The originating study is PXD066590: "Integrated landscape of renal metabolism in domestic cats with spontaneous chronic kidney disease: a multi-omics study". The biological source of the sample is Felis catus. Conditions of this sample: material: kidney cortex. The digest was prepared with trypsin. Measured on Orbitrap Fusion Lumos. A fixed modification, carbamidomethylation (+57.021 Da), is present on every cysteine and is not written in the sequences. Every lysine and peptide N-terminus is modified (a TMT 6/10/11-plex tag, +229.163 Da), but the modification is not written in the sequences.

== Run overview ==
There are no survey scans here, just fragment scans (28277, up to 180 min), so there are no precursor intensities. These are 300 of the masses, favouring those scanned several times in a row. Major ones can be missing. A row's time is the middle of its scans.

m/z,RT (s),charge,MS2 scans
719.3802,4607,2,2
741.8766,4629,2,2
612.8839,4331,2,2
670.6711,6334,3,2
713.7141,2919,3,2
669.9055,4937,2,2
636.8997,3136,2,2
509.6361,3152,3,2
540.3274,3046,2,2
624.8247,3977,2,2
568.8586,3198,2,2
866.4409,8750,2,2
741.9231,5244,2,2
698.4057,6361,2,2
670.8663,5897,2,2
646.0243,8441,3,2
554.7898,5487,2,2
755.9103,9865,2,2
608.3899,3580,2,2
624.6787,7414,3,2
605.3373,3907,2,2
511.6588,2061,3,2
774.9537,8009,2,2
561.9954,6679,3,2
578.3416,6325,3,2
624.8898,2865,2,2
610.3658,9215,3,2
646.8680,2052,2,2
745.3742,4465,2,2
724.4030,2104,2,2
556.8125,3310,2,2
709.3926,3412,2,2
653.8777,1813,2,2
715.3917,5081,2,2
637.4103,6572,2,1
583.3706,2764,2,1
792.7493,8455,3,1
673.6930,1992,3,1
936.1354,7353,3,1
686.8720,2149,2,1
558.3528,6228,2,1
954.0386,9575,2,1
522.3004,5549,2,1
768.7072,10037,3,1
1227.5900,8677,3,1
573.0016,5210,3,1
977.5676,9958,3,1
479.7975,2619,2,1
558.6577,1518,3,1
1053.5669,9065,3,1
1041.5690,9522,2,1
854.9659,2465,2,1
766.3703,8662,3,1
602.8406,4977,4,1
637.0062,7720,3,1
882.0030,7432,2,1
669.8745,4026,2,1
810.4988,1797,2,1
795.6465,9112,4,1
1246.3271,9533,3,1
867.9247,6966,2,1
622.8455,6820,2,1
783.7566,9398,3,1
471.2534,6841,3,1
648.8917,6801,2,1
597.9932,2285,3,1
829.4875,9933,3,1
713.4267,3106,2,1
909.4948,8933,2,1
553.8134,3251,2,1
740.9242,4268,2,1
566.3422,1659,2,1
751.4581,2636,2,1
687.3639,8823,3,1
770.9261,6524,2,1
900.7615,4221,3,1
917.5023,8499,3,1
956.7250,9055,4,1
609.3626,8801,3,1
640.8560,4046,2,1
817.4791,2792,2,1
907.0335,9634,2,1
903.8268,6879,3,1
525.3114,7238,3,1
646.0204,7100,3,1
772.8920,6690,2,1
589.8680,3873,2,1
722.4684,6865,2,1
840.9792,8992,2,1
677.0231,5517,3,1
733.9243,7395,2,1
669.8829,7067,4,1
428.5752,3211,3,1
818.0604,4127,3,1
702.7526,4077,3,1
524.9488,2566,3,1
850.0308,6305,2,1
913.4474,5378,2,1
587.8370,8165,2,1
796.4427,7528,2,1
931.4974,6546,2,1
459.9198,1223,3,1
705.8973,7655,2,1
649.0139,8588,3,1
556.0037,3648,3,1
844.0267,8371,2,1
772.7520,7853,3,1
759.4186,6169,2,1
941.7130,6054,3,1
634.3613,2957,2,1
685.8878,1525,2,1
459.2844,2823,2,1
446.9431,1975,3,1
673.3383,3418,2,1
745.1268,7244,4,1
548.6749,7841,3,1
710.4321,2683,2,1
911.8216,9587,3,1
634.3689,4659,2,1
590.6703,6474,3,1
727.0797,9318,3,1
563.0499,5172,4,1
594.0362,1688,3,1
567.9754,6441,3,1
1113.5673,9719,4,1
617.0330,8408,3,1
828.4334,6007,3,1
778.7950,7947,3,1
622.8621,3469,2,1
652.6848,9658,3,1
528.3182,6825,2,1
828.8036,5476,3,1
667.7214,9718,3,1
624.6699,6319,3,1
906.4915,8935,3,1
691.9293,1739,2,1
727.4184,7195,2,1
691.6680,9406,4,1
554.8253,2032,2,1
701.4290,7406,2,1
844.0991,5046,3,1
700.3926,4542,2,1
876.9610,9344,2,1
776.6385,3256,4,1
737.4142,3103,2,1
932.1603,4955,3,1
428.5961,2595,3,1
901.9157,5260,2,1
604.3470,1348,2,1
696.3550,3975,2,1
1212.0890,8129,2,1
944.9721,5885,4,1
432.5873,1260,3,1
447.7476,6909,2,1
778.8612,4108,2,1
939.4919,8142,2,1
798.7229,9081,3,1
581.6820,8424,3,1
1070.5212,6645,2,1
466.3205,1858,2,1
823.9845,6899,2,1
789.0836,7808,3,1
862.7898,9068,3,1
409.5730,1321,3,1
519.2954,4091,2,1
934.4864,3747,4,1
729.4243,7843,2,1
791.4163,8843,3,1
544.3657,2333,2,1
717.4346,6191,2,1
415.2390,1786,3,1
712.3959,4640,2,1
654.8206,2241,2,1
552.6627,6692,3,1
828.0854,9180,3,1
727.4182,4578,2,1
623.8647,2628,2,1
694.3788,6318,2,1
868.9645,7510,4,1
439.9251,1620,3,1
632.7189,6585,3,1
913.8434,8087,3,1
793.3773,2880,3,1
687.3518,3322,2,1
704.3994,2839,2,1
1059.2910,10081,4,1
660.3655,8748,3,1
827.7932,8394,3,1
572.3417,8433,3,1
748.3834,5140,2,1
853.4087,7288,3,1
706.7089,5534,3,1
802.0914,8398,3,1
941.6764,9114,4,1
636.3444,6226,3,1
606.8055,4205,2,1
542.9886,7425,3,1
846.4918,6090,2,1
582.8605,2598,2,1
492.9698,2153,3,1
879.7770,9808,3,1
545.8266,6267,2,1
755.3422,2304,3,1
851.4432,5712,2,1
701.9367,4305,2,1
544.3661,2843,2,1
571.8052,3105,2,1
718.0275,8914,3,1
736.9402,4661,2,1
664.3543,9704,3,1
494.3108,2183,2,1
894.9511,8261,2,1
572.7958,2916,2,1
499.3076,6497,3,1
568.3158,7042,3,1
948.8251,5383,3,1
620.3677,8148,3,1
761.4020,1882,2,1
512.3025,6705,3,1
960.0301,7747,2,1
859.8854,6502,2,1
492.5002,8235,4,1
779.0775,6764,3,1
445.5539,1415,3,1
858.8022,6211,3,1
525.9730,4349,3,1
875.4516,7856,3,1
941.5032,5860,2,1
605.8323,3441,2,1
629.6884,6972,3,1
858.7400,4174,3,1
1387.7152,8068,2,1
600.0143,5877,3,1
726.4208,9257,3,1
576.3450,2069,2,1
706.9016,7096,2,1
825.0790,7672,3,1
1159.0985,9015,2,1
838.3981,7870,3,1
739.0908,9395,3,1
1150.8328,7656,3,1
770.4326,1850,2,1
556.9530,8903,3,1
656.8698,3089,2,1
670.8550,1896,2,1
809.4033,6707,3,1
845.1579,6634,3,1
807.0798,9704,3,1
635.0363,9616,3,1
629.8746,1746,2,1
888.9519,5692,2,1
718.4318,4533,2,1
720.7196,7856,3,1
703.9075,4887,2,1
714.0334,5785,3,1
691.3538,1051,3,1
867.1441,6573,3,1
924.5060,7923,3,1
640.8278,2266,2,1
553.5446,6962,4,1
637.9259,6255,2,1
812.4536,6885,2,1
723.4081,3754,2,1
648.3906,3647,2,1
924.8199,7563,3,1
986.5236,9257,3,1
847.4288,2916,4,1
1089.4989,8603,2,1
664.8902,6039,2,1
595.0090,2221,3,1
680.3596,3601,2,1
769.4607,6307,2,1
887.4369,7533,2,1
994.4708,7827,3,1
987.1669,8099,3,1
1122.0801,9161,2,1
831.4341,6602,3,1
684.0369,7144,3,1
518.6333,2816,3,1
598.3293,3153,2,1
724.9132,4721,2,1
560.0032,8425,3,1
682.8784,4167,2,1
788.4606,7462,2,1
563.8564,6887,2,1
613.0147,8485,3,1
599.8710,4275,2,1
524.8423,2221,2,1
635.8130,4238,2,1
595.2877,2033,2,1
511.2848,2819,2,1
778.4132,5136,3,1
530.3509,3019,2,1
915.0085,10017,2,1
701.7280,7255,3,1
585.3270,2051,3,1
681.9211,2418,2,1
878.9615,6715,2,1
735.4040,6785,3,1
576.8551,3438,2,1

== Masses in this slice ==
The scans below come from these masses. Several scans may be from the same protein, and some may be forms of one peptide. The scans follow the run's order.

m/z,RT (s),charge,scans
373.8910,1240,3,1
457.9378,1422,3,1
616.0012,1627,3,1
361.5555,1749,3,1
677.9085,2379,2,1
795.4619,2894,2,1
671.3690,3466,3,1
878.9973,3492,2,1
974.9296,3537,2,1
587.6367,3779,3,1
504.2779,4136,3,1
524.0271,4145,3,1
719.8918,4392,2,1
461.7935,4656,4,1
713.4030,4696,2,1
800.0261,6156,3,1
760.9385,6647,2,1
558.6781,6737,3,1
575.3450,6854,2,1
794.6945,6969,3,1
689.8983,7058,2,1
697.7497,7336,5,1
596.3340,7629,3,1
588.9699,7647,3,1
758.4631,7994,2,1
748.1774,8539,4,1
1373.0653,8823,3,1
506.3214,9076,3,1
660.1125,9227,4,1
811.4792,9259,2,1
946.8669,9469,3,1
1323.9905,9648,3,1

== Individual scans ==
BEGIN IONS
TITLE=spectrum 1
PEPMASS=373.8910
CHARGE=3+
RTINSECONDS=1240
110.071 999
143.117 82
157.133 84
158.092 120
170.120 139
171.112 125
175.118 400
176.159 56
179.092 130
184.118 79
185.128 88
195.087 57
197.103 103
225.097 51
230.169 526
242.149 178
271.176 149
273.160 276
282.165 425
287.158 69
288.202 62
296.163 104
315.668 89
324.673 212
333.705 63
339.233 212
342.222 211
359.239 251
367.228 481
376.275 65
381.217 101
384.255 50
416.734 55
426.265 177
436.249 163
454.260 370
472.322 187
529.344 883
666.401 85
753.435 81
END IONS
Rank 1: HSHGLALR, almost certain
Protein: medium-chain acyl-CoA ligase (ACSM1, A0ABI7Z394)
Peaks accounted for: 110.071 [immonium H], 143.117 [GL-CO internal], 157.133 [LA-CO internal], 158.092 [y1-NH3], 171.112 [GL internal], 175.118 [y1], 184.118 [b1(2+)], 185.128 [LA internal], 195.087 [HG internal], 197.103 [SH-CO internal], 225.097 [SH internal], 230.169 [intact tag], 242.149 [GLA internal], 271.176 [y2-NH3], 287.158 [b3-H2O(2+)], 288.202 [y2], 296.163 [b3(2+)], 315.668 [b4-H2O(2+)], 324.673 [b4(2+)], 333.705 [y6(2+)], 339.233 [a1], 359.239 [y3], 367.228 [b1], 381.217 [b5(2+)], 416.734 [b6(2+)], 426.265 [a2], 436.249 [b2-H2O], 454.260 [b2], 472.322 [y4], 529.344 [y5], 666.401 [y6], 753.435 [y7]

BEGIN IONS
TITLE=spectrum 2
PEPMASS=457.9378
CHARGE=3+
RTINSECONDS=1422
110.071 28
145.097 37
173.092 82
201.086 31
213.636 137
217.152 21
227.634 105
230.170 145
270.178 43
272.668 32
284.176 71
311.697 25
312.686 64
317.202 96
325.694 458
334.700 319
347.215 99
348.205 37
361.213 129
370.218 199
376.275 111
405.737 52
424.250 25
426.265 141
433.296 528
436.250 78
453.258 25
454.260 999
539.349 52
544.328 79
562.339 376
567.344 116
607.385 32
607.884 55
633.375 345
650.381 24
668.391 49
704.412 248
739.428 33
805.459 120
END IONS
Rank 1: SHITAAEGK, almost certain
Protein: MICOS complex subunit MIC60 (IMMT, A0ABI7VZU1)
Peaks accounted for: 110.071 [immonium H], 145.097 [TA-CO internal], 173.092 [TA internal], 201.086 [AE internal], 217.152 [y2(2+)], 227.634 [b2(2+)], 230.170 [intact tag], 272.668 [y3-H2O(2+)], 284.176 [b3(2+)], 317.202 [b1], 325.694 [b4-H2O(2+)], 334.700 [b4(2+)], 361.213 [b5-H2O(2+)], 370.218 [b5(2+)], 376.275 [y1], 405.737 [b6(2+)], 426.265 [a2], 433.296 [y2], 436.250 [b2-H2O], 454.260 [b2], 539.349 [a3], 544.328 [y3-H2O], 562.339 [y3], 567.344 [b3], 633.375 [y4], 650.381 [b4-H2O], 668.391 [b4], 704.412 [y5], 739.428 [b5], 805.459 [y6]

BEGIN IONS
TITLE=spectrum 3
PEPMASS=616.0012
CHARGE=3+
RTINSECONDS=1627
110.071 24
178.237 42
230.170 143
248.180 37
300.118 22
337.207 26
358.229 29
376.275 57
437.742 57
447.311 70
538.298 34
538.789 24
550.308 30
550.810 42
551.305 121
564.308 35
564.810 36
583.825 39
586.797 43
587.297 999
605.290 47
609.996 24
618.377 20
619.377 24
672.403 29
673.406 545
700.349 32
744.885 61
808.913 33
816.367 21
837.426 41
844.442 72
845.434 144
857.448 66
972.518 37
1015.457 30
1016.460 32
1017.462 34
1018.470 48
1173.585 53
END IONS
Rank 1: QSCLRPSDPEAK, almost certain
Protein: Acyl-coenzyme A oxidase (ACOX2, A0ABI7YSE2)
Peaks accounted for: 230.170 [intact tag], 300.118 [PSD internal], 337.207 [y4(2+)], 358.229 [b1], 376.275 [y1], 437.742 [b5(2+)], 447.311 [y2], 564.810 [y8(2+)], 587.297 [b8(2+)], 605.290 [b3], 609.996 [parent-H2O(3+)], 673.406 [y4], 700.349 [b10(2+)], 744.885 [y11(2+)], 857.448 [b5-NH3], 972.518 [y7], 1173.585 [b8]

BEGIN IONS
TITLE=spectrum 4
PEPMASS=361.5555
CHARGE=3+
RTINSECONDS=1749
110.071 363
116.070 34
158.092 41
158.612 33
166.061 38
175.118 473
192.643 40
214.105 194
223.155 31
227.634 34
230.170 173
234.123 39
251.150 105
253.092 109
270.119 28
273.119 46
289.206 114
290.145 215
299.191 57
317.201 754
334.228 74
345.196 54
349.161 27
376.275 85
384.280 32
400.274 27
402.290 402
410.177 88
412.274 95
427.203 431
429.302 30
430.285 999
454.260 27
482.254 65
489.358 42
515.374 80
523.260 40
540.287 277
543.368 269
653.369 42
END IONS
Rank 1: SIILHDR, almost certain
Protein: Prenylcysteine oxidase 1 (PCYOX1, A0ABI7X930)
Peaks accounted for: 110.071 [immonium H], 158.092 [y1-NH3], 175.118 [y1], 214.105 [y3(2+)], 223.155 [LH-CO internal], 230.170 [intact tag], 251.150 [LH internal], 253.092 [HD internal], 273.119 [y2-NH3], 289.206 [a1], 290.145 [y2], 317.201 [b1], 402.290 [a2], 410.177 [y3-NH3], 412.274 [b2-H2O], 427.203 [y3], 430.285 [b2], 515.374 [a3], 523.260 [y4-NH3], 540.287 [y4], 543.368 [b3], 653.369 [y5]

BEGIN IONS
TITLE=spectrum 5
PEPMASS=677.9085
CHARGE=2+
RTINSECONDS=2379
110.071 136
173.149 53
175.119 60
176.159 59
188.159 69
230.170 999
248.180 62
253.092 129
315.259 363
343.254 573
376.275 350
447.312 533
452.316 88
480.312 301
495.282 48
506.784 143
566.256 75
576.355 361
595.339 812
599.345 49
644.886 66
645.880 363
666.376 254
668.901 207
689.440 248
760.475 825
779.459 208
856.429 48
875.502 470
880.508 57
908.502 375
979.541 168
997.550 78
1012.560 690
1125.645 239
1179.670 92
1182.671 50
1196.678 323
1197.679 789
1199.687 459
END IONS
Rank 1: LHDALEAK, almost certain
Protein: Fumarate hydratase, mitochondrial (FH, A0ABI7WHS5)
Peaks accounted for: 110.071 [immonium H], 230.170 [intact tag], 253.092 [HD internal], 315.259 [a1], 343.254 [b1], 376.275 [y1], 447.312 [y2], 452.316 [a2], 480.312 [b2], 506.784 [y7(2+)], 576.355 [y3], 595.339 [b3], 666.376 [b4], 668.901 [parent-H2O(2+)], 689.440 [y4], 760.475 [y5], 779.459 [b5], 875.502 [y6], 880.508 [a6], 908.502 [b6], 979.541 [b7], 1012.560 [y7]

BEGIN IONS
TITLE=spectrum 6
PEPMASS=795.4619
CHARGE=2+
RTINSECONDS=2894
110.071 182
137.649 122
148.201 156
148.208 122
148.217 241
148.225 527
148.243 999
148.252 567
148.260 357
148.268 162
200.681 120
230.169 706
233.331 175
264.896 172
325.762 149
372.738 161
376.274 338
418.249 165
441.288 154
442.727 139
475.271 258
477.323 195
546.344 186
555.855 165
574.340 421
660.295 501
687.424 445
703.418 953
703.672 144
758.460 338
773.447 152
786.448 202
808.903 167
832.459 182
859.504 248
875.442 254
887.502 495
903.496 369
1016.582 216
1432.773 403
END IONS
Rank 1: TSGVIAEPETK, almost certain
Protein: PPM-type phosphatase domain-containing protein (PPM1K, A0ABI7ZDR5)
Peaks accounted for: 230.169 [intact tag], 376.274 [y1], 418.249 [b2], 475.271 [b3], 477.323 [y2], 546.344 [a4], 574.340 [b4], 687.424 [b5], 703.418 [y4], 758.460 [b6], 786.448 [parent-H2O(2+)], 832.459 [y5], 859.504 [a7], 887.502 [b7], 903.496 [y6], 1016.582 [y7]

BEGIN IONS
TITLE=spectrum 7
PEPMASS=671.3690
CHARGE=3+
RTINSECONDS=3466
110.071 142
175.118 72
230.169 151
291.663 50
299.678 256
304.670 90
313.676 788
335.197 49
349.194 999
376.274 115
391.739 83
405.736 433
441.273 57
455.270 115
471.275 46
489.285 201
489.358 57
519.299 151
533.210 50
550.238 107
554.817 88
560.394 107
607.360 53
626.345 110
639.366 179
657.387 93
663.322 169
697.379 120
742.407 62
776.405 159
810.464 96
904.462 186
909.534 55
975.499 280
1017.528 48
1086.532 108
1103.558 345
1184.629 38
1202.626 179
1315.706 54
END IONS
Rank 1: SATHALVQAQLICSGAR, almost certain
Protein: Acyl-coenzyme A oxidase (ACOX2, A0ABI7YSE2)
Peaks accounted for: 110.071 [immonium H], 175.118 [y1], 230.169 [intact tag], 304.670 [b4-H2O(2+)], 313.676 [b4(2+)], 349.194 [b5(2+)], 405.736 [b6(2+)], 455.270 [b7(2+)], 471.275 [b3-H2O], 489.285 [b3], 519.299 [b8(2+)], 533.210 [y5-NH3], 550.238 [y5], 554.817 [b9(2+)], 626.345 [b4], 663.322 [y6], 697.379 [b5], 776.405 [y7], 810.464 [b6], 904.462 [y8], 909.534 [b7], 975.499 [y9], 1086.532 [y10-NH3], 1103.558 [y10], 1202.626 [y11], 1315.706 [y12]

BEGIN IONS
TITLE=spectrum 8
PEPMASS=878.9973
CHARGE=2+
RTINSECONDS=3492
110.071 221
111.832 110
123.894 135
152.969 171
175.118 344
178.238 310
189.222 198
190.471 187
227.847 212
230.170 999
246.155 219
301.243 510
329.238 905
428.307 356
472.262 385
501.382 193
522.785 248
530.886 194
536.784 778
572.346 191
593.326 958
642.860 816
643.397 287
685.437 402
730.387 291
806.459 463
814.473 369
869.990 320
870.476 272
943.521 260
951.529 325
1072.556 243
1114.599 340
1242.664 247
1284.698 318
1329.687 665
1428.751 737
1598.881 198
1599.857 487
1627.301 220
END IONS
Rank 1: VVSQYHELVVQAR, almost certain
Protein: MICOS complex subunit MIC60 (IMMT, A0ABI7VZU1)
Peaks accounted for: 110.071 [immonium H], 175.118 [y1], 230.170 [intact tag], 246.155 [y2], 301.243 [a1], 329.238 [b1], 428.307 [b2], 472.262 [b6(2+)], 536.784 [b7(2+)], 572.346 [y5], 593.326 [b8(2+)], 642.860 [b9(2+)], 643.397 [b4], 685.437 [y6], 806.459 [b5], 814.473 [y7], 869.990 [parent-H2O(2+)], 870.476 [parent-NH3(2+)], 943.521 [b6], 951.529 [y8], 1072.556 [b7], 1114.599 [y9], 1242.664 [y10], 1284.698 [b9], 1329.687 [y11], 1428.751 [y12]

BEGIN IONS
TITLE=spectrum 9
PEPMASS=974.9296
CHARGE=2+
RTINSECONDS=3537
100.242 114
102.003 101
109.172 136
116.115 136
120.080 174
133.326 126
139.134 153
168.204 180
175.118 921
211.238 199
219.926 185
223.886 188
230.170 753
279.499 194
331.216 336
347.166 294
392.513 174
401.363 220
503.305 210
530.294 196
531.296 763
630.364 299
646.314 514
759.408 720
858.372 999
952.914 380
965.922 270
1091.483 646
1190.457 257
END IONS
Rank 1: TAEVECGDFYNSGDR, almost certain
Protein: medium-chain acyl-CoA ligase (ACSM1, A0ABI7Z394)
Peaks accounted for: 120.080 [immonium F], 175.118 [y1], 230.170 [intact tag], 331.216 [b1], 347.166 [y3], 503.305 [a3], 531.296 [b3], 630.364 [b4], 759.408 [b5], 858.372 [y7], 965.922 [parent-H2O(2+)], 1091.483 [b8], 1190.457 [y10]

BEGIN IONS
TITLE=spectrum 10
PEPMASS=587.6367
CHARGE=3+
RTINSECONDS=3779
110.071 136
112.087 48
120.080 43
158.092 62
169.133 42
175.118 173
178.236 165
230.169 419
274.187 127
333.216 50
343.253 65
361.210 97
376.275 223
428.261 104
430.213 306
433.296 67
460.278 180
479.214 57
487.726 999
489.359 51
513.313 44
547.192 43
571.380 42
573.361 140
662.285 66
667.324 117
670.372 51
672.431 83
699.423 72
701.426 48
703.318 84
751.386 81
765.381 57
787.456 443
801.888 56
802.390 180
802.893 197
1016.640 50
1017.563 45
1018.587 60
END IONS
Rank 1: MVLVDDRDCPVGR, almost certain
Protein: phosphoribosylformylglycinamidine synthase (PFAS, A0ABI8AJN8)
Peaks accounted for: 112.087 [immonium R-NH3], 158.092 [y1-NH3], 175.118 [y1], 230.169 [intact tag], 333.216 [a1], 361.210 [b1], 428.261 [y4], 430.213 [y7(2+)], 460.278 [b2], 479.214 [y8-NH3(2+)], 487.726 [y8(2+)], 547.192 [DRDC internal], 573.361 [b3], 667.324 [b9(2+)], 672.431 [b4], 703.318 [y6], 765.381 [b11(2+)], 787.456 [b5]

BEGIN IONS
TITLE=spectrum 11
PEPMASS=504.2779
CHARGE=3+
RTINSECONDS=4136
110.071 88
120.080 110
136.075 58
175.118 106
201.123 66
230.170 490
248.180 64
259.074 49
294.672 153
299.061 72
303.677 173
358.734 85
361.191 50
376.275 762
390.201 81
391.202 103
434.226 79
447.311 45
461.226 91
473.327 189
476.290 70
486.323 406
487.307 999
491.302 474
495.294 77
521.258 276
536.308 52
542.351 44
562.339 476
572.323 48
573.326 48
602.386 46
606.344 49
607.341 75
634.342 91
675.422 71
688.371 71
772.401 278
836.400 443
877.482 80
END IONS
Rank 1: GM(ox)SISDLADK, almost certain
Protein: MICOS complex subunit MIC60 (IMMT, A0ABI7VZU1)
Peaks accounted for: 230.170 [intact tag], 376.275 [y1], 434.226 [b2], 491.302 [y2], 521.258 [b3], 562.339 [y3], 606.344 [a4], 634.342 [b4], 675.422 [y4], 772.401 [b6-CH4SO], 836.400 [b6], 877.482 [y6]

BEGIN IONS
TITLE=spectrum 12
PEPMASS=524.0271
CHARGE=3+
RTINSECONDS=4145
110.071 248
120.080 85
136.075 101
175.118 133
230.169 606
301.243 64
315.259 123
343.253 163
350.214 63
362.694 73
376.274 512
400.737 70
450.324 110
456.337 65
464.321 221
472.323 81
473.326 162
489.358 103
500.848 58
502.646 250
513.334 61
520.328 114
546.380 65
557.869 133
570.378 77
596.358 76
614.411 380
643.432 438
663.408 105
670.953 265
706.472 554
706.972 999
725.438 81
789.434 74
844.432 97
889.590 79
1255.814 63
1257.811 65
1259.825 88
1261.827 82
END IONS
Rank 1: ILNKPGLK, almost certain
Protein: NADP-dependent oxidoreductase domain-containing protein (AKR1B1, A0ABI7WVV4)
Peaks accounted for: 230.169 [intact tag], 315.259 [a1], 343.253 [b1], 376.274 [y1], 456.337 [b2], 464.321 [b4(2+)], 489.358 [y2], 500.848 [y5(2+)], 546.380 [y3], 557.869 [y6(2+)], 570.378 [b3], 614.411 [y7(2+)], 643.432 [y4]

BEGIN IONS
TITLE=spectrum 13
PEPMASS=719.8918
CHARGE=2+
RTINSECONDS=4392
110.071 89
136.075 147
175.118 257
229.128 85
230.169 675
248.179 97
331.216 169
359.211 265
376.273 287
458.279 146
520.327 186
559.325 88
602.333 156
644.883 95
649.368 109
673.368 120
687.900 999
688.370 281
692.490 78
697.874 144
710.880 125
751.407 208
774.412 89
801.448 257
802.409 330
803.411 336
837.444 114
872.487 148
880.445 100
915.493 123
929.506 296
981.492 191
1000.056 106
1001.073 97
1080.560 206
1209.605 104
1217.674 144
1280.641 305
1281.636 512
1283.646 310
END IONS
Rank 1: EVTELAGYTAR, almost certain
Protein: ATP binding cassette subfamily D member 1 (ABCD1, A0ABI7VXG5)
Peaks accounted for: 136.075 [immonium Y], 175.118 [y1], 229.128 [y2-NH3], 230.169 [intact tag], 331.216 [a1], 359.211 [b1], 458.279 [b2], 559.325 [b3], 688.370 [b4], 710.880 [parent-H2O(2+)], 751.407 [y7], 801.448 [b5], 872.487 [b6], 880.445 [y8], 929.506 [b7], 981.492 [y9], 1080.560 [y10]
Another precursor seems to contribute: AVSDAELQEM(ox)STEGSK (3+), giving 376.273 [y1], 520.327 [y3], 602.333 [b4], 649.368 [y4], 673.368 [b5], 802.409 [b6], 837.444 [y6], 915.493 [b7]

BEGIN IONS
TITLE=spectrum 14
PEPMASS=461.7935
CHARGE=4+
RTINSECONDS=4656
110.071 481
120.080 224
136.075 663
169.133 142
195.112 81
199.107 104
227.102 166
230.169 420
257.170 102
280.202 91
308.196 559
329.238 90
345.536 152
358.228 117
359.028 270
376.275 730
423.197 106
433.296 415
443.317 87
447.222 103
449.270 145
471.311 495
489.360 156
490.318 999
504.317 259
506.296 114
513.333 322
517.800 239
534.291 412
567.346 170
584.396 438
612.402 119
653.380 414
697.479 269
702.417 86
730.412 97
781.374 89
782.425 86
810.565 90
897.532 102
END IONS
Rank 1: GALILIHGEVVHK, almost certain
Protein: Phytanoyl-CoA dioxygenase domain-containing protein 1 (PHYHD1, A0ABI8AJ49)
Peaks accounted for: 110.071 [immonium H], 230.169 [intact tag], 257.170 [y2(2+)], 345.536 [y7(3+)], 358.228 [b2], 376.275 [y1], 423.197 [HGEV internal], 443.317 [a3], 449.270 [y6(2+)], 471.311 [b3], 513.333 [y2], 517.800 [y7(2+)], 567.346 [b9(2+)], 584.396 [b4], 612.402 [y3], 697.479 [b5], 810.565 [b6], 897.532 [y6]

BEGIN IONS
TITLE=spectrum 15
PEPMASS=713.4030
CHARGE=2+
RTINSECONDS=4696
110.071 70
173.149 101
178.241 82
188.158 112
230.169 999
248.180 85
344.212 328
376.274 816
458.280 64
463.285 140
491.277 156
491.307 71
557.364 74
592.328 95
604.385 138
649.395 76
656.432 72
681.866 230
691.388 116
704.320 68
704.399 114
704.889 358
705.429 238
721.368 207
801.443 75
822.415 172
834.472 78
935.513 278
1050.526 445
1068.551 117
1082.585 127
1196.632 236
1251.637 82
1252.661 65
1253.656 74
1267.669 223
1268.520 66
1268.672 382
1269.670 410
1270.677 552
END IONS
Rank 1: NFTETLDK, almost certain
Protein: Acyl-coenzyme A oxidase (ACOX2, A0ABI7YSE2)
Peaks accounted for: 230.169 [intact tag], 344.212 [b1], 376.274 [y1], 463.285 [a2], 491.277 [b2], 491.307 [y2], 592.328 [b3], 604.385 [y3], 704.399 [parent-H2O(2+)], 704.889 [parent-NH3(2+)], 705.429 [y4], 721.368 [b4], 822.415 [b5], 834.472 [y5], 1050.526 [b7], 1082.585 [y7]

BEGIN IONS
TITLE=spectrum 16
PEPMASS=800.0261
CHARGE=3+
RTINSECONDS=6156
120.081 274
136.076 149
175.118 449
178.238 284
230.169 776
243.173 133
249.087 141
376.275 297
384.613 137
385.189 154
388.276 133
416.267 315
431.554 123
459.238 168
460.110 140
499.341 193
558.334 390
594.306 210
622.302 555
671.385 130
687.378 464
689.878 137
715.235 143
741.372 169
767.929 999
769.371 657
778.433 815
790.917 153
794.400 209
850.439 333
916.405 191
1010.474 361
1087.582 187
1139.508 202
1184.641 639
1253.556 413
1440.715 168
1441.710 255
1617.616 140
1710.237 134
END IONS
Rank 1: DNYFM(ox)TQNECYEAAIQR, almost certain
Protein: Acyl-coenzyme A oxidase (ACOX2, A0ABI7YSE2)
Peaks accounted for: 120.081 [immonium F], 136.076 [immonium Y], 175.118 [y1], 230.169 [intact tag], 249.087 [M(ox)T internal], 459.238 [b2], 558.334 [y5], 594.306 [a3], 622.302 [b3], 687.378 [y6], 741.372 [a4], 769.371 [b4], 850.439 [y7], 916.405 [b5], 1010.474 [y8], 1139.508 [y9], 1253.556 [y10]

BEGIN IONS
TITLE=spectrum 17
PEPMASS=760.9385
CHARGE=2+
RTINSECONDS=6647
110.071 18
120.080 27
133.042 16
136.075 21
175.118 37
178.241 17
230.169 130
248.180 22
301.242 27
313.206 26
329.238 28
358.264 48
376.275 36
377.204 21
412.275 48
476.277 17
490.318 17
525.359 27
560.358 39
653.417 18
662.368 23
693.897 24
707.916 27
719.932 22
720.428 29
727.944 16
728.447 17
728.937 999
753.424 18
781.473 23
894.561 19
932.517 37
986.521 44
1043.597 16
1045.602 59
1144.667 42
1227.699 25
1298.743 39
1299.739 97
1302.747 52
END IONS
Rank 1: M(ox)VLQQISTSLR, highly likely
Protein: medium-chain acyl-CoA ligase (ACSM1, A0ABI7Z394)
Peaks accounted for: 175.118 [y1], 230.169 [intact tag], 377.204 [b1], 412.275 [b2-CH4SO], 476.277 [b2], 525.359 [b3-CH4SO], 653.417 [b4-CH4SO], 728.937 [parent-CH4SO(2+)], 781.473 [b5-CH4SO], 894.561 [b6-CH4SO], 932.517 [y8], 1045.602 [b7], 1144.667 [y10]

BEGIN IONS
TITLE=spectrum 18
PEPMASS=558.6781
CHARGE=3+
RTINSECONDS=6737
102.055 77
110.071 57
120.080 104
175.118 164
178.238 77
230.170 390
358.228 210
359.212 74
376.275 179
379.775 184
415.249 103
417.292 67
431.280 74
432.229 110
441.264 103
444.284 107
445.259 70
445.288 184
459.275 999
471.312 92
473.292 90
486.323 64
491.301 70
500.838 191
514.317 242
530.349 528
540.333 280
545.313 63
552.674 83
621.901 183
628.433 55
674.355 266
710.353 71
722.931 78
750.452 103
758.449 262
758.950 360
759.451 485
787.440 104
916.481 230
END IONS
Rank 1: SDLEIELLKR, almost certain
Protein: Family with sequence similarity 107 member B (FAM107B, A0ABI7XW50)
Peaks accounted for: 102.055 [immonium E], 175.118 [y1], 230.170 [intact tag], 379.775 [y4(2+)], 432.229 [b2], 500.838 [y6(2+)], 545.313 [b3], 552.674 [parent-H2O(3+)], 621.901 [y8(2+)], 628.433 [y3-NH3], 674.355 [b4], 750.452 [b9(2+)], 787.440 [b5], 916.481 [b6]

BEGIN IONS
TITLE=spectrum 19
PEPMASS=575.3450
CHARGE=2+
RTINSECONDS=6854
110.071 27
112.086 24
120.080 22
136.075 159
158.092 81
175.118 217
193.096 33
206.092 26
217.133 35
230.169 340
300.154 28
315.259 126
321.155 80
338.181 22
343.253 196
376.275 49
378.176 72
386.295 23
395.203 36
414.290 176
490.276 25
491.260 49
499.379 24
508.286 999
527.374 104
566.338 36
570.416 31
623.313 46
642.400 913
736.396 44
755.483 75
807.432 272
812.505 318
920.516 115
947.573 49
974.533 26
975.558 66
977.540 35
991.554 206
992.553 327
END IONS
Rank 1: IAIDLGYR, almost certain
Protein: NADP-dependent oxidoreductase domain-containing protein (AKR1B1, A0ABI7WVV4)
Peaks accounted for: 112.086 [immonium R-NH3], 136.075 [immonium Y], 158.092 [y1-NH3], 175.118 [y1], 230.169 [intact tag], 300.154 [AID internal], 315.259 [a1], 321.155 [y2-NH3], 338.181 [y2], 343.253 [b1], 378.176 [y3-NH3], 386.295 [a2], 395.203 [y3], 414.290 [b2], 490.276 [y4-H2O], 491.260 [y4-NH3], 499.379 [a3], 508.286 [y4], 527.374 [b3], 566.338 [parent-H2O(2+)], 623.313 [y5], 642.400 [b4], 736.396 [y6], 755.483 [b5], 807.432 [y7], 812.505 [b6]

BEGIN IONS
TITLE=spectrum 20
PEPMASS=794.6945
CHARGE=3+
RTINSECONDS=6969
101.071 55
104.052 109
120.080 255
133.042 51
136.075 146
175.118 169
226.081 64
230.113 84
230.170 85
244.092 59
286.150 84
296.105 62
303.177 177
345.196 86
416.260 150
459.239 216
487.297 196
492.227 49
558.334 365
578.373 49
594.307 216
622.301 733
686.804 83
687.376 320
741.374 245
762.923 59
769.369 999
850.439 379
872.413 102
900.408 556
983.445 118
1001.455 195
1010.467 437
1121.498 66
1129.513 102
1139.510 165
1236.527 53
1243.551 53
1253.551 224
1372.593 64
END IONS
Against scan 16, the neutral mass is about 15.99 Da lighter. Recurring here: that scan's b4, y1, y5, y6, y7, y8, y9 and y10. Shifted by that mass: that scan's b5 to 900.408.
Rank 1: DNYFMTQNECYEAAIQR, almost certain
Protein: Acyl-coenzyme A oxidase (ACOX2, A0ABI7YSE2)
Peaks accounted for: 101.071 [immonium Q], 104.052 [immonium M], 120.080 [immonium F], 133.042 [immonium C(cam)], 136.075 [immonium Y], 175.118 [y1], 226.081 [NE-H2O internal], 230.113 [TQ internal], 230.170 [intact tag], 244.092 [NE internal], 286.150 [y2-NH3], 303.177 [y2], 345.196 [b1], 416.260 [y3], 459.239 [b2], 487.297 [y4], 558.334 [y5], 594.307 [a3], 622.301 [b3], 687.376 [y6], 741.374 [a4], 769.369 [b4], 850.439 [y7], 872.413 [a5], 900.408 [b5], 983.445 [b6-H2O], 1001.455 [b6], 1010.467 [y8], 1121.498 [y9-H2O], 1129.513 [b7], 1139.510 [y9], 1236.527 [y10-NH3], 1243.551 [b8], 1253.551 [y10], 1372.593 [b9]

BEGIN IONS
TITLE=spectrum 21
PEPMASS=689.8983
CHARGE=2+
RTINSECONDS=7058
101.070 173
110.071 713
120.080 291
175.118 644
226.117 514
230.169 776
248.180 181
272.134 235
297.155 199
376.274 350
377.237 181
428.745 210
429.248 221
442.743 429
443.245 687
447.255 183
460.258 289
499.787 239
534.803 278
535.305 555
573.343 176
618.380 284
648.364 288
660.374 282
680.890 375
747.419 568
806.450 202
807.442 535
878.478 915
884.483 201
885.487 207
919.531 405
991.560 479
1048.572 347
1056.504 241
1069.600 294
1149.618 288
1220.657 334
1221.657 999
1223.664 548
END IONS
Rank 1: TELSFALVNR, almost certain
Protein: Bis(5'-adenosyl)-triphosphatase (C20orf27, A0ABI7Y9K6)
Peaks accounted for: 120.080 [immonium F], 175.118 [y1], 230.169 [intact tag], 272.134 [y2-NH3], 460.258 [b2], 573.343 [b3], 660.374 [b4], 680.890 [parent-H2O(2+)], 806.450 [y7], 807.442 [b5], 878.478 [b6], 919.531 [y8], 991.560 [b7], 1048.572 [y9]

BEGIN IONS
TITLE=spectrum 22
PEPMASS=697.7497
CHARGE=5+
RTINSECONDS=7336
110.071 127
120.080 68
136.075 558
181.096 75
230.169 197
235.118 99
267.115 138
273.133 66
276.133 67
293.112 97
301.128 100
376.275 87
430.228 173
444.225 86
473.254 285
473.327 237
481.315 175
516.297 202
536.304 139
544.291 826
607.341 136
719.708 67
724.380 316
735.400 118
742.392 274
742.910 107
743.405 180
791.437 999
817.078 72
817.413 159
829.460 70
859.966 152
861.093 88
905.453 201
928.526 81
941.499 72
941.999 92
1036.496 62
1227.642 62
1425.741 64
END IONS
Rank 1: DAGAPTYMYEFQYHPSFSSDMKPK, almost certain
Protein: Carboxylic ester hydrolase (CES-K1, Q766D7)
Peaks accounted for: 110.071 [immonium H], 120.080 [immonium F], 136.075 [immonium Y], 230.169 [intact tag], 235.118 [HP internal], 273.133 [YH-CO internal], 276.133 [FQ internal], 293.112 [YE internal], 301.128 [YH internal], 376.275 [y1], 473.254 [b3], 473.327 [y2], 481.315 [y4(2+)], 516.297 [a4], 544.291 [b4], 719.708 [y14(3+)], 724.380 [b6-H2O], 742.392 [b6], 742.910 [y9(2+)], 743.405 [y9(2+) 13C], 791.437 [y10(2+)], 817.078 [y16(3+)], 817.413 [y16(3+) 13C], 859.966 [y11(2+)], 905.453 [b7], 941.499 [y12(2+)], 941.999 [y12(2+) 13C], 1036.496 [b8]

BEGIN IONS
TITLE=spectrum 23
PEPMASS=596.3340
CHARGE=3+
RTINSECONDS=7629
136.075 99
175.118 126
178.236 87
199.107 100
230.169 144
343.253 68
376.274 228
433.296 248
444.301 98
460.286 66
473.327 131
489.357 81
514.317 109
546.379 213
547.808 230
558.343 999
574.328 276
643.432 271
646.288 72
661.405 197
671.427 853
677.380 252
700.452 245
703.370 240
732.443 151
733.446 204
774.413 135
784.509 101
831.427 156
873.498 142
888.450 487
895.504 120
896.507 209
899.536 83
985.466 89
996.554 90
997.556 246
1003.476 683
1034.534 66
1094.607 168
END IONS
Rank 1: LTNILDGGAENTALR, almost certain
Protein: Acyl-coenzyme A oxidase (ACOX2, A0ABI7YSE2)
Peaks accounted for: 175.118 [y1], 230.169 [intact tag], 343.253 [b1], 444.301 [b2], 460.286 [y4], 558.343 [b3], 574.328 [y5], 643.432 [a4], 671.427 [b4], 703.370 [y6], 774.413 [y7], 784.509 [b5], 831.427 [y8], 888.450 [y9], 899.536 [b6], 985.466 [y10-H2O], 996.554 [b8-NH3], 1003.476 [y10]

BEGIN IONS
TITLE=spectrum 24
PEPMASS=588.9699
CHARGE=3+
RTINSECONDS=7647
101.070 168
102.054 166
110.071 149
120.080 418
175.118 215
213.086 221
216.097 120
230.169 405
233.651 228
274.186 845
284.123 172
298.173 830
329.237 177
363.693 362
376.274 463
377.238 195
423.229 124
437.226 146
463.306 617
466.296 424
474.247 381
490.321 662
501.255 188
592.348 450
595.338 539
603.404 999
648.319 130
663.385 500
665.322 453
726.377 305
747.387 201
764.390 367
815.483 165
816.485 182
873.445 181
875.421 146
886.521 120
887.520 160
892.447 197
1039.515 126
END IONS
Rank 1: VHEMFQVFEDVR, almost certain
Protein: ATP binding cassette subfamily D member 1 (ABCD1, A0ABI7VXG5)
Peaks accounted for: 101.070 [immonium Q], 102.054 [immonium E], 110.071 [immonium H], 120.080 [immonium F], 175.118 [y1], 230.169 [intact tag], 233.651 [b2(2+)], 274.186 [y2], 298.173 [b3(2+)], 329.237 [b1], 363.693 [b4(2+)], 437.226 [b5(2+)], 466.296 [b2], 501.255 [b6(2+)], 595.338 [b3], 665.322 [y5], 726.377 [b4], 764.390 [y6], 873.445 [b5], 875.421 [y7-NH3], 892.447 [y7], 1039.515 [y8]

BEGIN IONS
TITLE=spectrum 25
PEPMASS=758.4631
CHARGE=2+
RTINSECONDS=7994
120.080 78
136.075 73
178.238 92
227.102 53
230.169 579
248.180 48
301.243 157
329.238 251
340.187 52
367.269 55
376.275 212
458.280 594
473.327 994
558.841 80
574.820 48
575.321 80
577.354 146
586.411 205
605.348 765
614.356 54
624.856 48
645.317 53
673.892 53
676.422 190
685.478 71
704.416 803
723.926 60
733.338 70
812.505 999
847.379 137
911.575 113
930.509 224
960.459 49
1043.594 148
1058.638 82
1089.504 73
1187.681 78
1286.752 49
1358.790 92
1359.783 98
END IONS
Rank 1: VEFVPELPK, almost certain
Protein: medium-chain acyl-CoA ligase (ACSM1, A0ABI7Z394)
Peaks accounted for: 120.080 [immonium F], 227.102 [PE internal], 230.169 [intact tag], 301.243 [a1], 329.238 [b1], 340.187 [PEL internal], 376.275 [y1], 458.280 [b2], 473.327 [y2], 577.354 [a3], 586.411 [y3], 605.348 [b3], 676.422 [a4], 704.416 [b4], 812.505 [y5], 911.575 [y6], 930.509 [b6], 1043.594 [b7], 1058.638 [y7], 1187.681 [y8]

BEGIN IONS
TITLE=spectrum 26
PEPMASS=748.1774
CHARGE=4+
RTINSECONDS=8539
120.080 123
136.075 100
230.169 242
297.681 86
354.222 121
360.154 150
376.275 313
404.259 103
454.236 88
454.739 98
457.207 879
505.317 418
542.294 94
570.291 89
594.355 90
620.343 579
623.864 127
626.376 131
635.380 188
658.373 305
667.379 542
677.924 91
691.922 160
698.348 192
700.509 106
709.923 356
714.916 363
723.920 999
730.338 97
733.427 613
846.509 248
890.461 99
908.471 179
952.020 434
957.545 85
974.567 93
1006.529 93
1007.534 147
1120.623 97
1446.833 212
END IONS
Rank 1: IKPGSM(ox)GTSIPPFDIQIIDEK, almost certain
Protein: medium-chain acyl-CoA ligase (ACSM1, A0ABI7Z394)
Peaks accounted for: 120.080 [immonium F], 230.169 [intact tag], 360.154 [PFD internal], 376.275 [y1], 457.207 [PPFD internal], 505.317 [y2], 570.291 [PPFDI internal], 620.343 [y3], 623.864 [b8(2+)], 658.373 [b9-H2O(2+)], 667.379 [b9(2+)], 698.348 [PPFDIQ internal], 700.509 [b2], 714.916 [b10-H2O(2+)], 723.920 [b10(2+)], 733.427 [y4], 846.509 [y5], 952.020 [b14(2+)], 957.545 [y6-NH3], 974.567 [y6], 1120.623 [b17-NH3(2+)], 1446.833 [b10]

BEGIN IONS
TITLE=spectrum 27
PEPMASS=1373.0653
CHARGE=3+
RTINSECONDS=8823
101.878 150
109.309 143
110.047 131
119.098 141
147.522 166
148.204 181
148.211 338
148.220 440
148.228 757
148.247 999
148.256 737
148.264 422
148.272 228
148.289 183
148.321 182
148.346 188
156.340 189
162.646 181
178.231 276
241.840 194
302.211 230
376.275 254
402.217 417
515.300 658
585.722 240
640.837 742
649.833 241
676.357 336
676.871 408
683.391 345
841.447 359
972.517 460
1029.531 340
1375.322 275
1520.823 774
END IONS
Rank 1: GDIPASTTGPTAAAQIISAAGDTLSVPAPAVQHEESVK isolated at M+1, about even
Protein: MICOS complex subunit MIC60 (IMMT, A0ABI7VZU1), if the peptide is right
Peaks accounted for: 376.275 [y1], 402.217 [b2], 515.300 [b3], 676.871 [y10(2+)], 683.391 [b5], 972.517 [b8], 1029.531 [b9], 1520.823 [y12]

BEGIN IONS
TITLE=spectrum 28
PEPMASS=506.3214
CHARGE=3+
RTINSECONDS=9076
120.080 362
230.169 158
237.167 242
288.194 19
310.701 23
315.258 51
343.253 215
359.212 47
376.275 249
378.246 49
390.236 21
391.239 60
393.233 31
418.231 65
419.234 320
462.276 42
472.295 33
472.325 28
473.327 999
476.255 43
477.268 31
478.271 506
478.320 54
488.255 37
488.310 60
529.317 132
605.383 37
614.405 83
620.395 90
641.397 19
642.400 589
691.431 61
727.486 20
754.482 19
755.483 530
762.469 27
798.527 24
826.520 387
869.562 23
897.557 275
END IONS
Rank 1: IEGLLAAFPK, almost certain
Protein: Coatomer subunit delta (ARCN1, A0ABI8ACA0)
Peaks accounted for: 120.080 [immonium F], 230.169 [intact tag], 237.167 [y2(2+)], 310.701 [y3(2+)], 315.258 [a1], 343.253 [b1], 376.275 [y1], 472.295 [b2], 473.327 [y2], 529.317 [b3], 614.405 [a4], 620.395 [y3], 642.400 [b4], 691.431 [y4], 727.486 [a5], 755.483 [b5], 762.469 [y5], 798.527 [a6], 826.520 [b6], 869.562 [a7], 897.557 [b7]

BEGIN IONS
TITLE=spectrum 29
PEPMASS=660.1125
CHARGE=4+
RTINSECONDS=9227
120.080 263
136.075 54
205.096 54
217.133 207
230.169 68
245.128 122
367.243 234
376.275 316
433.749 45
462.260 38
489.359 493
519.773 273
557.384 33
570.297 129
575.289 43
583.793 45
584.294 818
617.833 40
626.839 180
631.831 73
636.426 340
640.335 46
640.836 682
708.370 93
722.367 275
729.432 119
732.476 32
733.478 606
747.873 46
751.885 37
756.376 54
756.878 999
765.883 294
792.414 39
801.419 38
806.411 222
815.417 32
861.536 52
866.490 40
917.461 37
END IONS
Rank 1: TLIGDHGDELYSVFGAPFLK, almost certain
Protein: Carboxylic ester hydrolase (CES-K1, Q766D7)
Peaks accounted for: 120.080 [immonium F], 136.075 [immonium Y], 205.096 [FG internal], 217.133 [PF-CO internal], 230.169 [intact tag], 245.128 [PF internal], 367.243 [y4(2+)], 376.275 [y1], 433.749 [b6(2+)], 462.260 [b7(2+)], 489.359 [y2], 519.773 [b8(2+)], 557.384 [b3], 575.289 [b9-H2O(2+)], 584.294 [b9(2+)], 631.831 [b10-H2O(2+)], 636.426 [y3], 640.836 [b10(2+)], 722.367 [b11(2+)], 729.432 [b5], 733.478 [y4], 756.878 [b12-H2O(2+)], 765.883 [b12(2+)], 806.411 [b13-H2O(2+)], 815.417 [b13(2+)], 861.536 [y6], 866.490 [b6], 917.461 [b15(2+)]

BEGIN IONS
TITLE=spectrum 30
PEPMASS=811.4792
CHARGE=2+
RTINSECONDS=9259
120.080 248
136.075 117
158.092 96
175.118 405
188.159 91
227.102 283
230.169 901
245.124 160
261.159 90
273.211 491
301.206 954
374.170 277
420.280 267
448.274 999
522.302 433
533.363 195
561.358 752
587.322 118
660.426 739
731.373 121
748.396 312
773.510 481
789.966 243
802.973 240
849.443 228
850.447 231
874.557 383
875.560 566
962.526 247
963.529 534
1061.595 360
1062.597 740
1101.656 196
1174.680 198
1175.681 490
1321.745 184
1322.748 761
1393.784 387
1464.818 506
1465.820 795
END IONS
Rank 1: AFIVLTPEFLSR, almost certain
Protein: medium-chain acyl-CoA ligase (ACSM1, A0ABI7Z394)
Peaks accounted for: 120.080 [immonium F], 158.092 [y1-NH3], 175.118 [y1], 227.102 [PE internal], 230.169 [intact tag], 245.124 [y2-NH3], 261.159 [FI internal], 273.211 [a1], 301.206 [b1], 374.170 [PEF internal], 420.280 [a2], 448.274 [b2], 522.302 [y4], 533.363 [a3], 561.358 [b3], 660.426 [b4], 731.373 [y6-NH3], 748.396 [y6], 773.510 [b5], 849.443 [y7], 850.447 [y7 13C], 874.557 [b6], 962.526 [y8], 1061.595 [y9], 1174.680 [y10], 1321.745 [y11]

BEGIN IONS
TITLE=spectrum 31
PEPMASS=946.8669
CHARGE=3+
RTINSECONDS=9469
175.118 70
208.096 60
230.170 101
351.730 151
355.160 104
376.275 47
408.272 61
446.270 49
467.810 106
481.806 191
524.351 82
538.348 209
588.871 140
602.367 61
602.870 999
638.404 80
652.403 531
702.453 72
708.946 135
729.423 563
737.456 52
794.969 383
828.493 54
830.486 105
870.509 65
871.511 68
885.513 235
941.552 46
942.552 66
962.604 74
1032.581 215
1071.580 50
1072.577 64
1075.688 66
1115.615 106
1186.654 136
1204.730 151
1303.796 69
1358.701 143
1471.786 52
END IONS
Rank 1: KDLFLEVLGDAM(ox)FGVPSVTVAR, almost certain
Protein: Carboxylic ester hydrolase (CES-K1, Q766D7)
Peaks accounted for: 175.118 [y1], 230.170 [intact tag], 351.730 [b2(2+)], 408.272 [b3(2+)], 446.270 [y4], 481.806 [b4(2+)], 538.348 [b5(2+)], 602.870 [b6(2+)], 652.403 [b7(2+)], 702.453 [b2], 708.946 [b8(2+)], 729.423 [y7], 737.456 [b9(2+)], 794.969 [b10(2+)], 828.493 [y8], 830.486 [b11(2+)], 885.513 [y9], 962.604 [b4], 1032.581 [y10], 1075.688 [b5], 1115.615 [y11-CH4SO], 1186.654 [y12-CH4SO], 1204.730 [b6], 1303.796 [b7], 1358.701 [y14-CH4SO], 1471.786 [y15-CH4SO]

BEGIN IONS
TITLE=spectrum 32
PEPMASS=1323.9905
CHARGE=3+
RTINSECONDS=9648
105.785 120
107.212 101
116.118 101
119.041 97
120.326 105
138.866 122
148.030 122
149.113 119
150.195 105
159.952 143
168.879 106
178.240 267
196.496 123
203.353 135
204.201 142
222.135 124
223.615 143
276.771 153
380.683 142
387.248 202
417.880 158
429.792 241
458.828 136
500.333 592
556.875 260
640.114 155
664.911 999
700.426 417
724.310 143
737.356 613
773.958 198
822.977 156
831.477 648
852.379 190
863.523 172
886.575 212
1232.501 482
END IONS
Rank 1: KDAILLTDAFDFTDQSLNSALGCYDGNVYER, highly likely
Protein: Acyl-coenzyme A oxidase (ACOX2, A0ABI7YSE2)
Peaks accounted for: 387.248 [b3(2+)], 500.333 [b5(2+)], 556.875 [b6(2+)], 664.911 [b8(2+)], 700.426 [b9(2+)], 737.356 [y6], 773.958 [b10(2+)], 831.477 [b11(2+)], 852.379 [y7], 886.575 [b4], 1232.501 [y10]

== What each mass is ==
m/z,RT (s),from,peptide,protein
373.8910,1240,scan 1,HSHGLALR,ACSM1
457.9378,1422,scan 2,SHITAAEGK,IMMT
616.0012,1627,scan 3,QSCLRPSDPEAK,ACOX2
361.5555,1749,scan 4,SIILHDR,PCYOX1
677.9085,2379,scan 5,LHDALEAK,"Fumarate hydratase, mitochondrial (A0ABI7WHS5)"
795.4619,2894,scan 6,TSGVIAEPETK,PPM1K
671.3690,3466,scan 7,SATHALVQAQLICSGAR,ACOX2
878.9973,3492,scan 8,VVSQYHELVVQAR,IMMT
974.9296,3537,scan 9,TAEVECGDFYNSGDR,ACSM1
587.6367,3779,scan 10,MVLVDDRDCPVGR,PFAS
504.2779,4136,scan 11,GM(ox)SISDLADK,IMMT
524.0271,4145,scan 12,ILNKPGLK,AKR1B1
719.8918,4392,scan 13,EVTELAGYTAR,ABCD1
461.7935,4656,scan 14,GALILIHGEVVHK,PHYHD1
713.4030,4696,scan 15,NFTETLDK,ACOX2
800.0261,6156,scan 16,DNYFM(ox)TQNECYEAAIQR,ACOX2
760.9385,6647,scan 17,M(ox)VLQQISTSLR,ACSM1
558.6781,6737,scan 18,SDLEIELLKR,FAM107B
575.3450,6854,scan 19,IAIDLGYR,AKR1B1
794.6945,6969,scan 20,DNYFMTQNECYEAAIQR,ACOX2
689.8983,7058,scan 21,TELSFALVNR,C20orf27
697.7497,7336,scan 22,DAGAPTYMYEFQYHPSFSSDMKPK,CES-K1
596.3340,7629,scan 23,LTNILDGGAENTALR,ACOX2
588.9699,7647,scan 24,VHEMFQVFEDVR,ABCD1
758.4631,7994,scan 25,VEFVPELPK,ACSM1
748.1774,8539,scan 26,IKPGSM(ox)GTSIPPFDIQIIDEK,ACSM1
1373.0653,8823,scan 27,GDIPASTTGPTAAAQIISAAGDTLSVPAPAVQHEESVK isolated at M+1 (uncertain),"IMMT, if the peptide is right"
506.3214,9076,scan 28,IEGLLAAFPK,ARCN1
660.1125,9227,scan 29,TLIGDHGDELYSVFGAPFLK,CES-K1
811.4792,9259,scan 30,AFIVLTPEFLSR,ACSM1
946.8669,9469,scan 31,KDLFLEVLGDAM(ox)FGVPSVTVAR,CES-K1
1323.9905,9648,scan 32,KDAILLTDAFDFTDQSLNSALGCYDGNVYER,ACOX2

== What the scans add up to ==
- Scans 1, 9, 17, 25, 26 and 30: 6 peptides of medium-chain acyl-CoA ligase (ACSM1, A0ABI7Z394). These scans cover residues 238-245, 323-333, 384-404, 439-453, 513-524 and 550-558 of its 577 residues.
- Scans 2, 8 and 11: 3 peptides of MICOS complex subunit MIC60 (IMMT, A0ABI7VZU1). These scans cover residues 321-329, 353-365 and 385-394 of its 757 residues. Scan 27 may belong here too.
- Scans 3, 7, 15, 16, 20, 23 and 32: 6 peptides of Acyl-coenzyme A oxidase (ACOX2, A0ABI7YSE2). These scans cover residues 36-50, 67-83, 198-214, 325-336, 554-561 and 618-648 of its 681 residues.
- Scans 12 and 19: 2 peptides of NADP-dependent oxidoreductase domain-containing protein (AKR1B1, A0ABI7WVV4). These scans cover residues 34-41 and 170-177 of its 316 residues.
- Scans 13 and 24: 2 peptides of ATP binding cassette subfamily D member 1 (ABCD1, A0ABI7VXG5). These scans cover residues 408-430 of its 733 residues.
- Scans 22, 29 and 31: 3 peptides of Carboxylic ester hydrolase (CES-K1, Q766D7). These scans cover residues 413-434 and 438-481 of its 566 residues.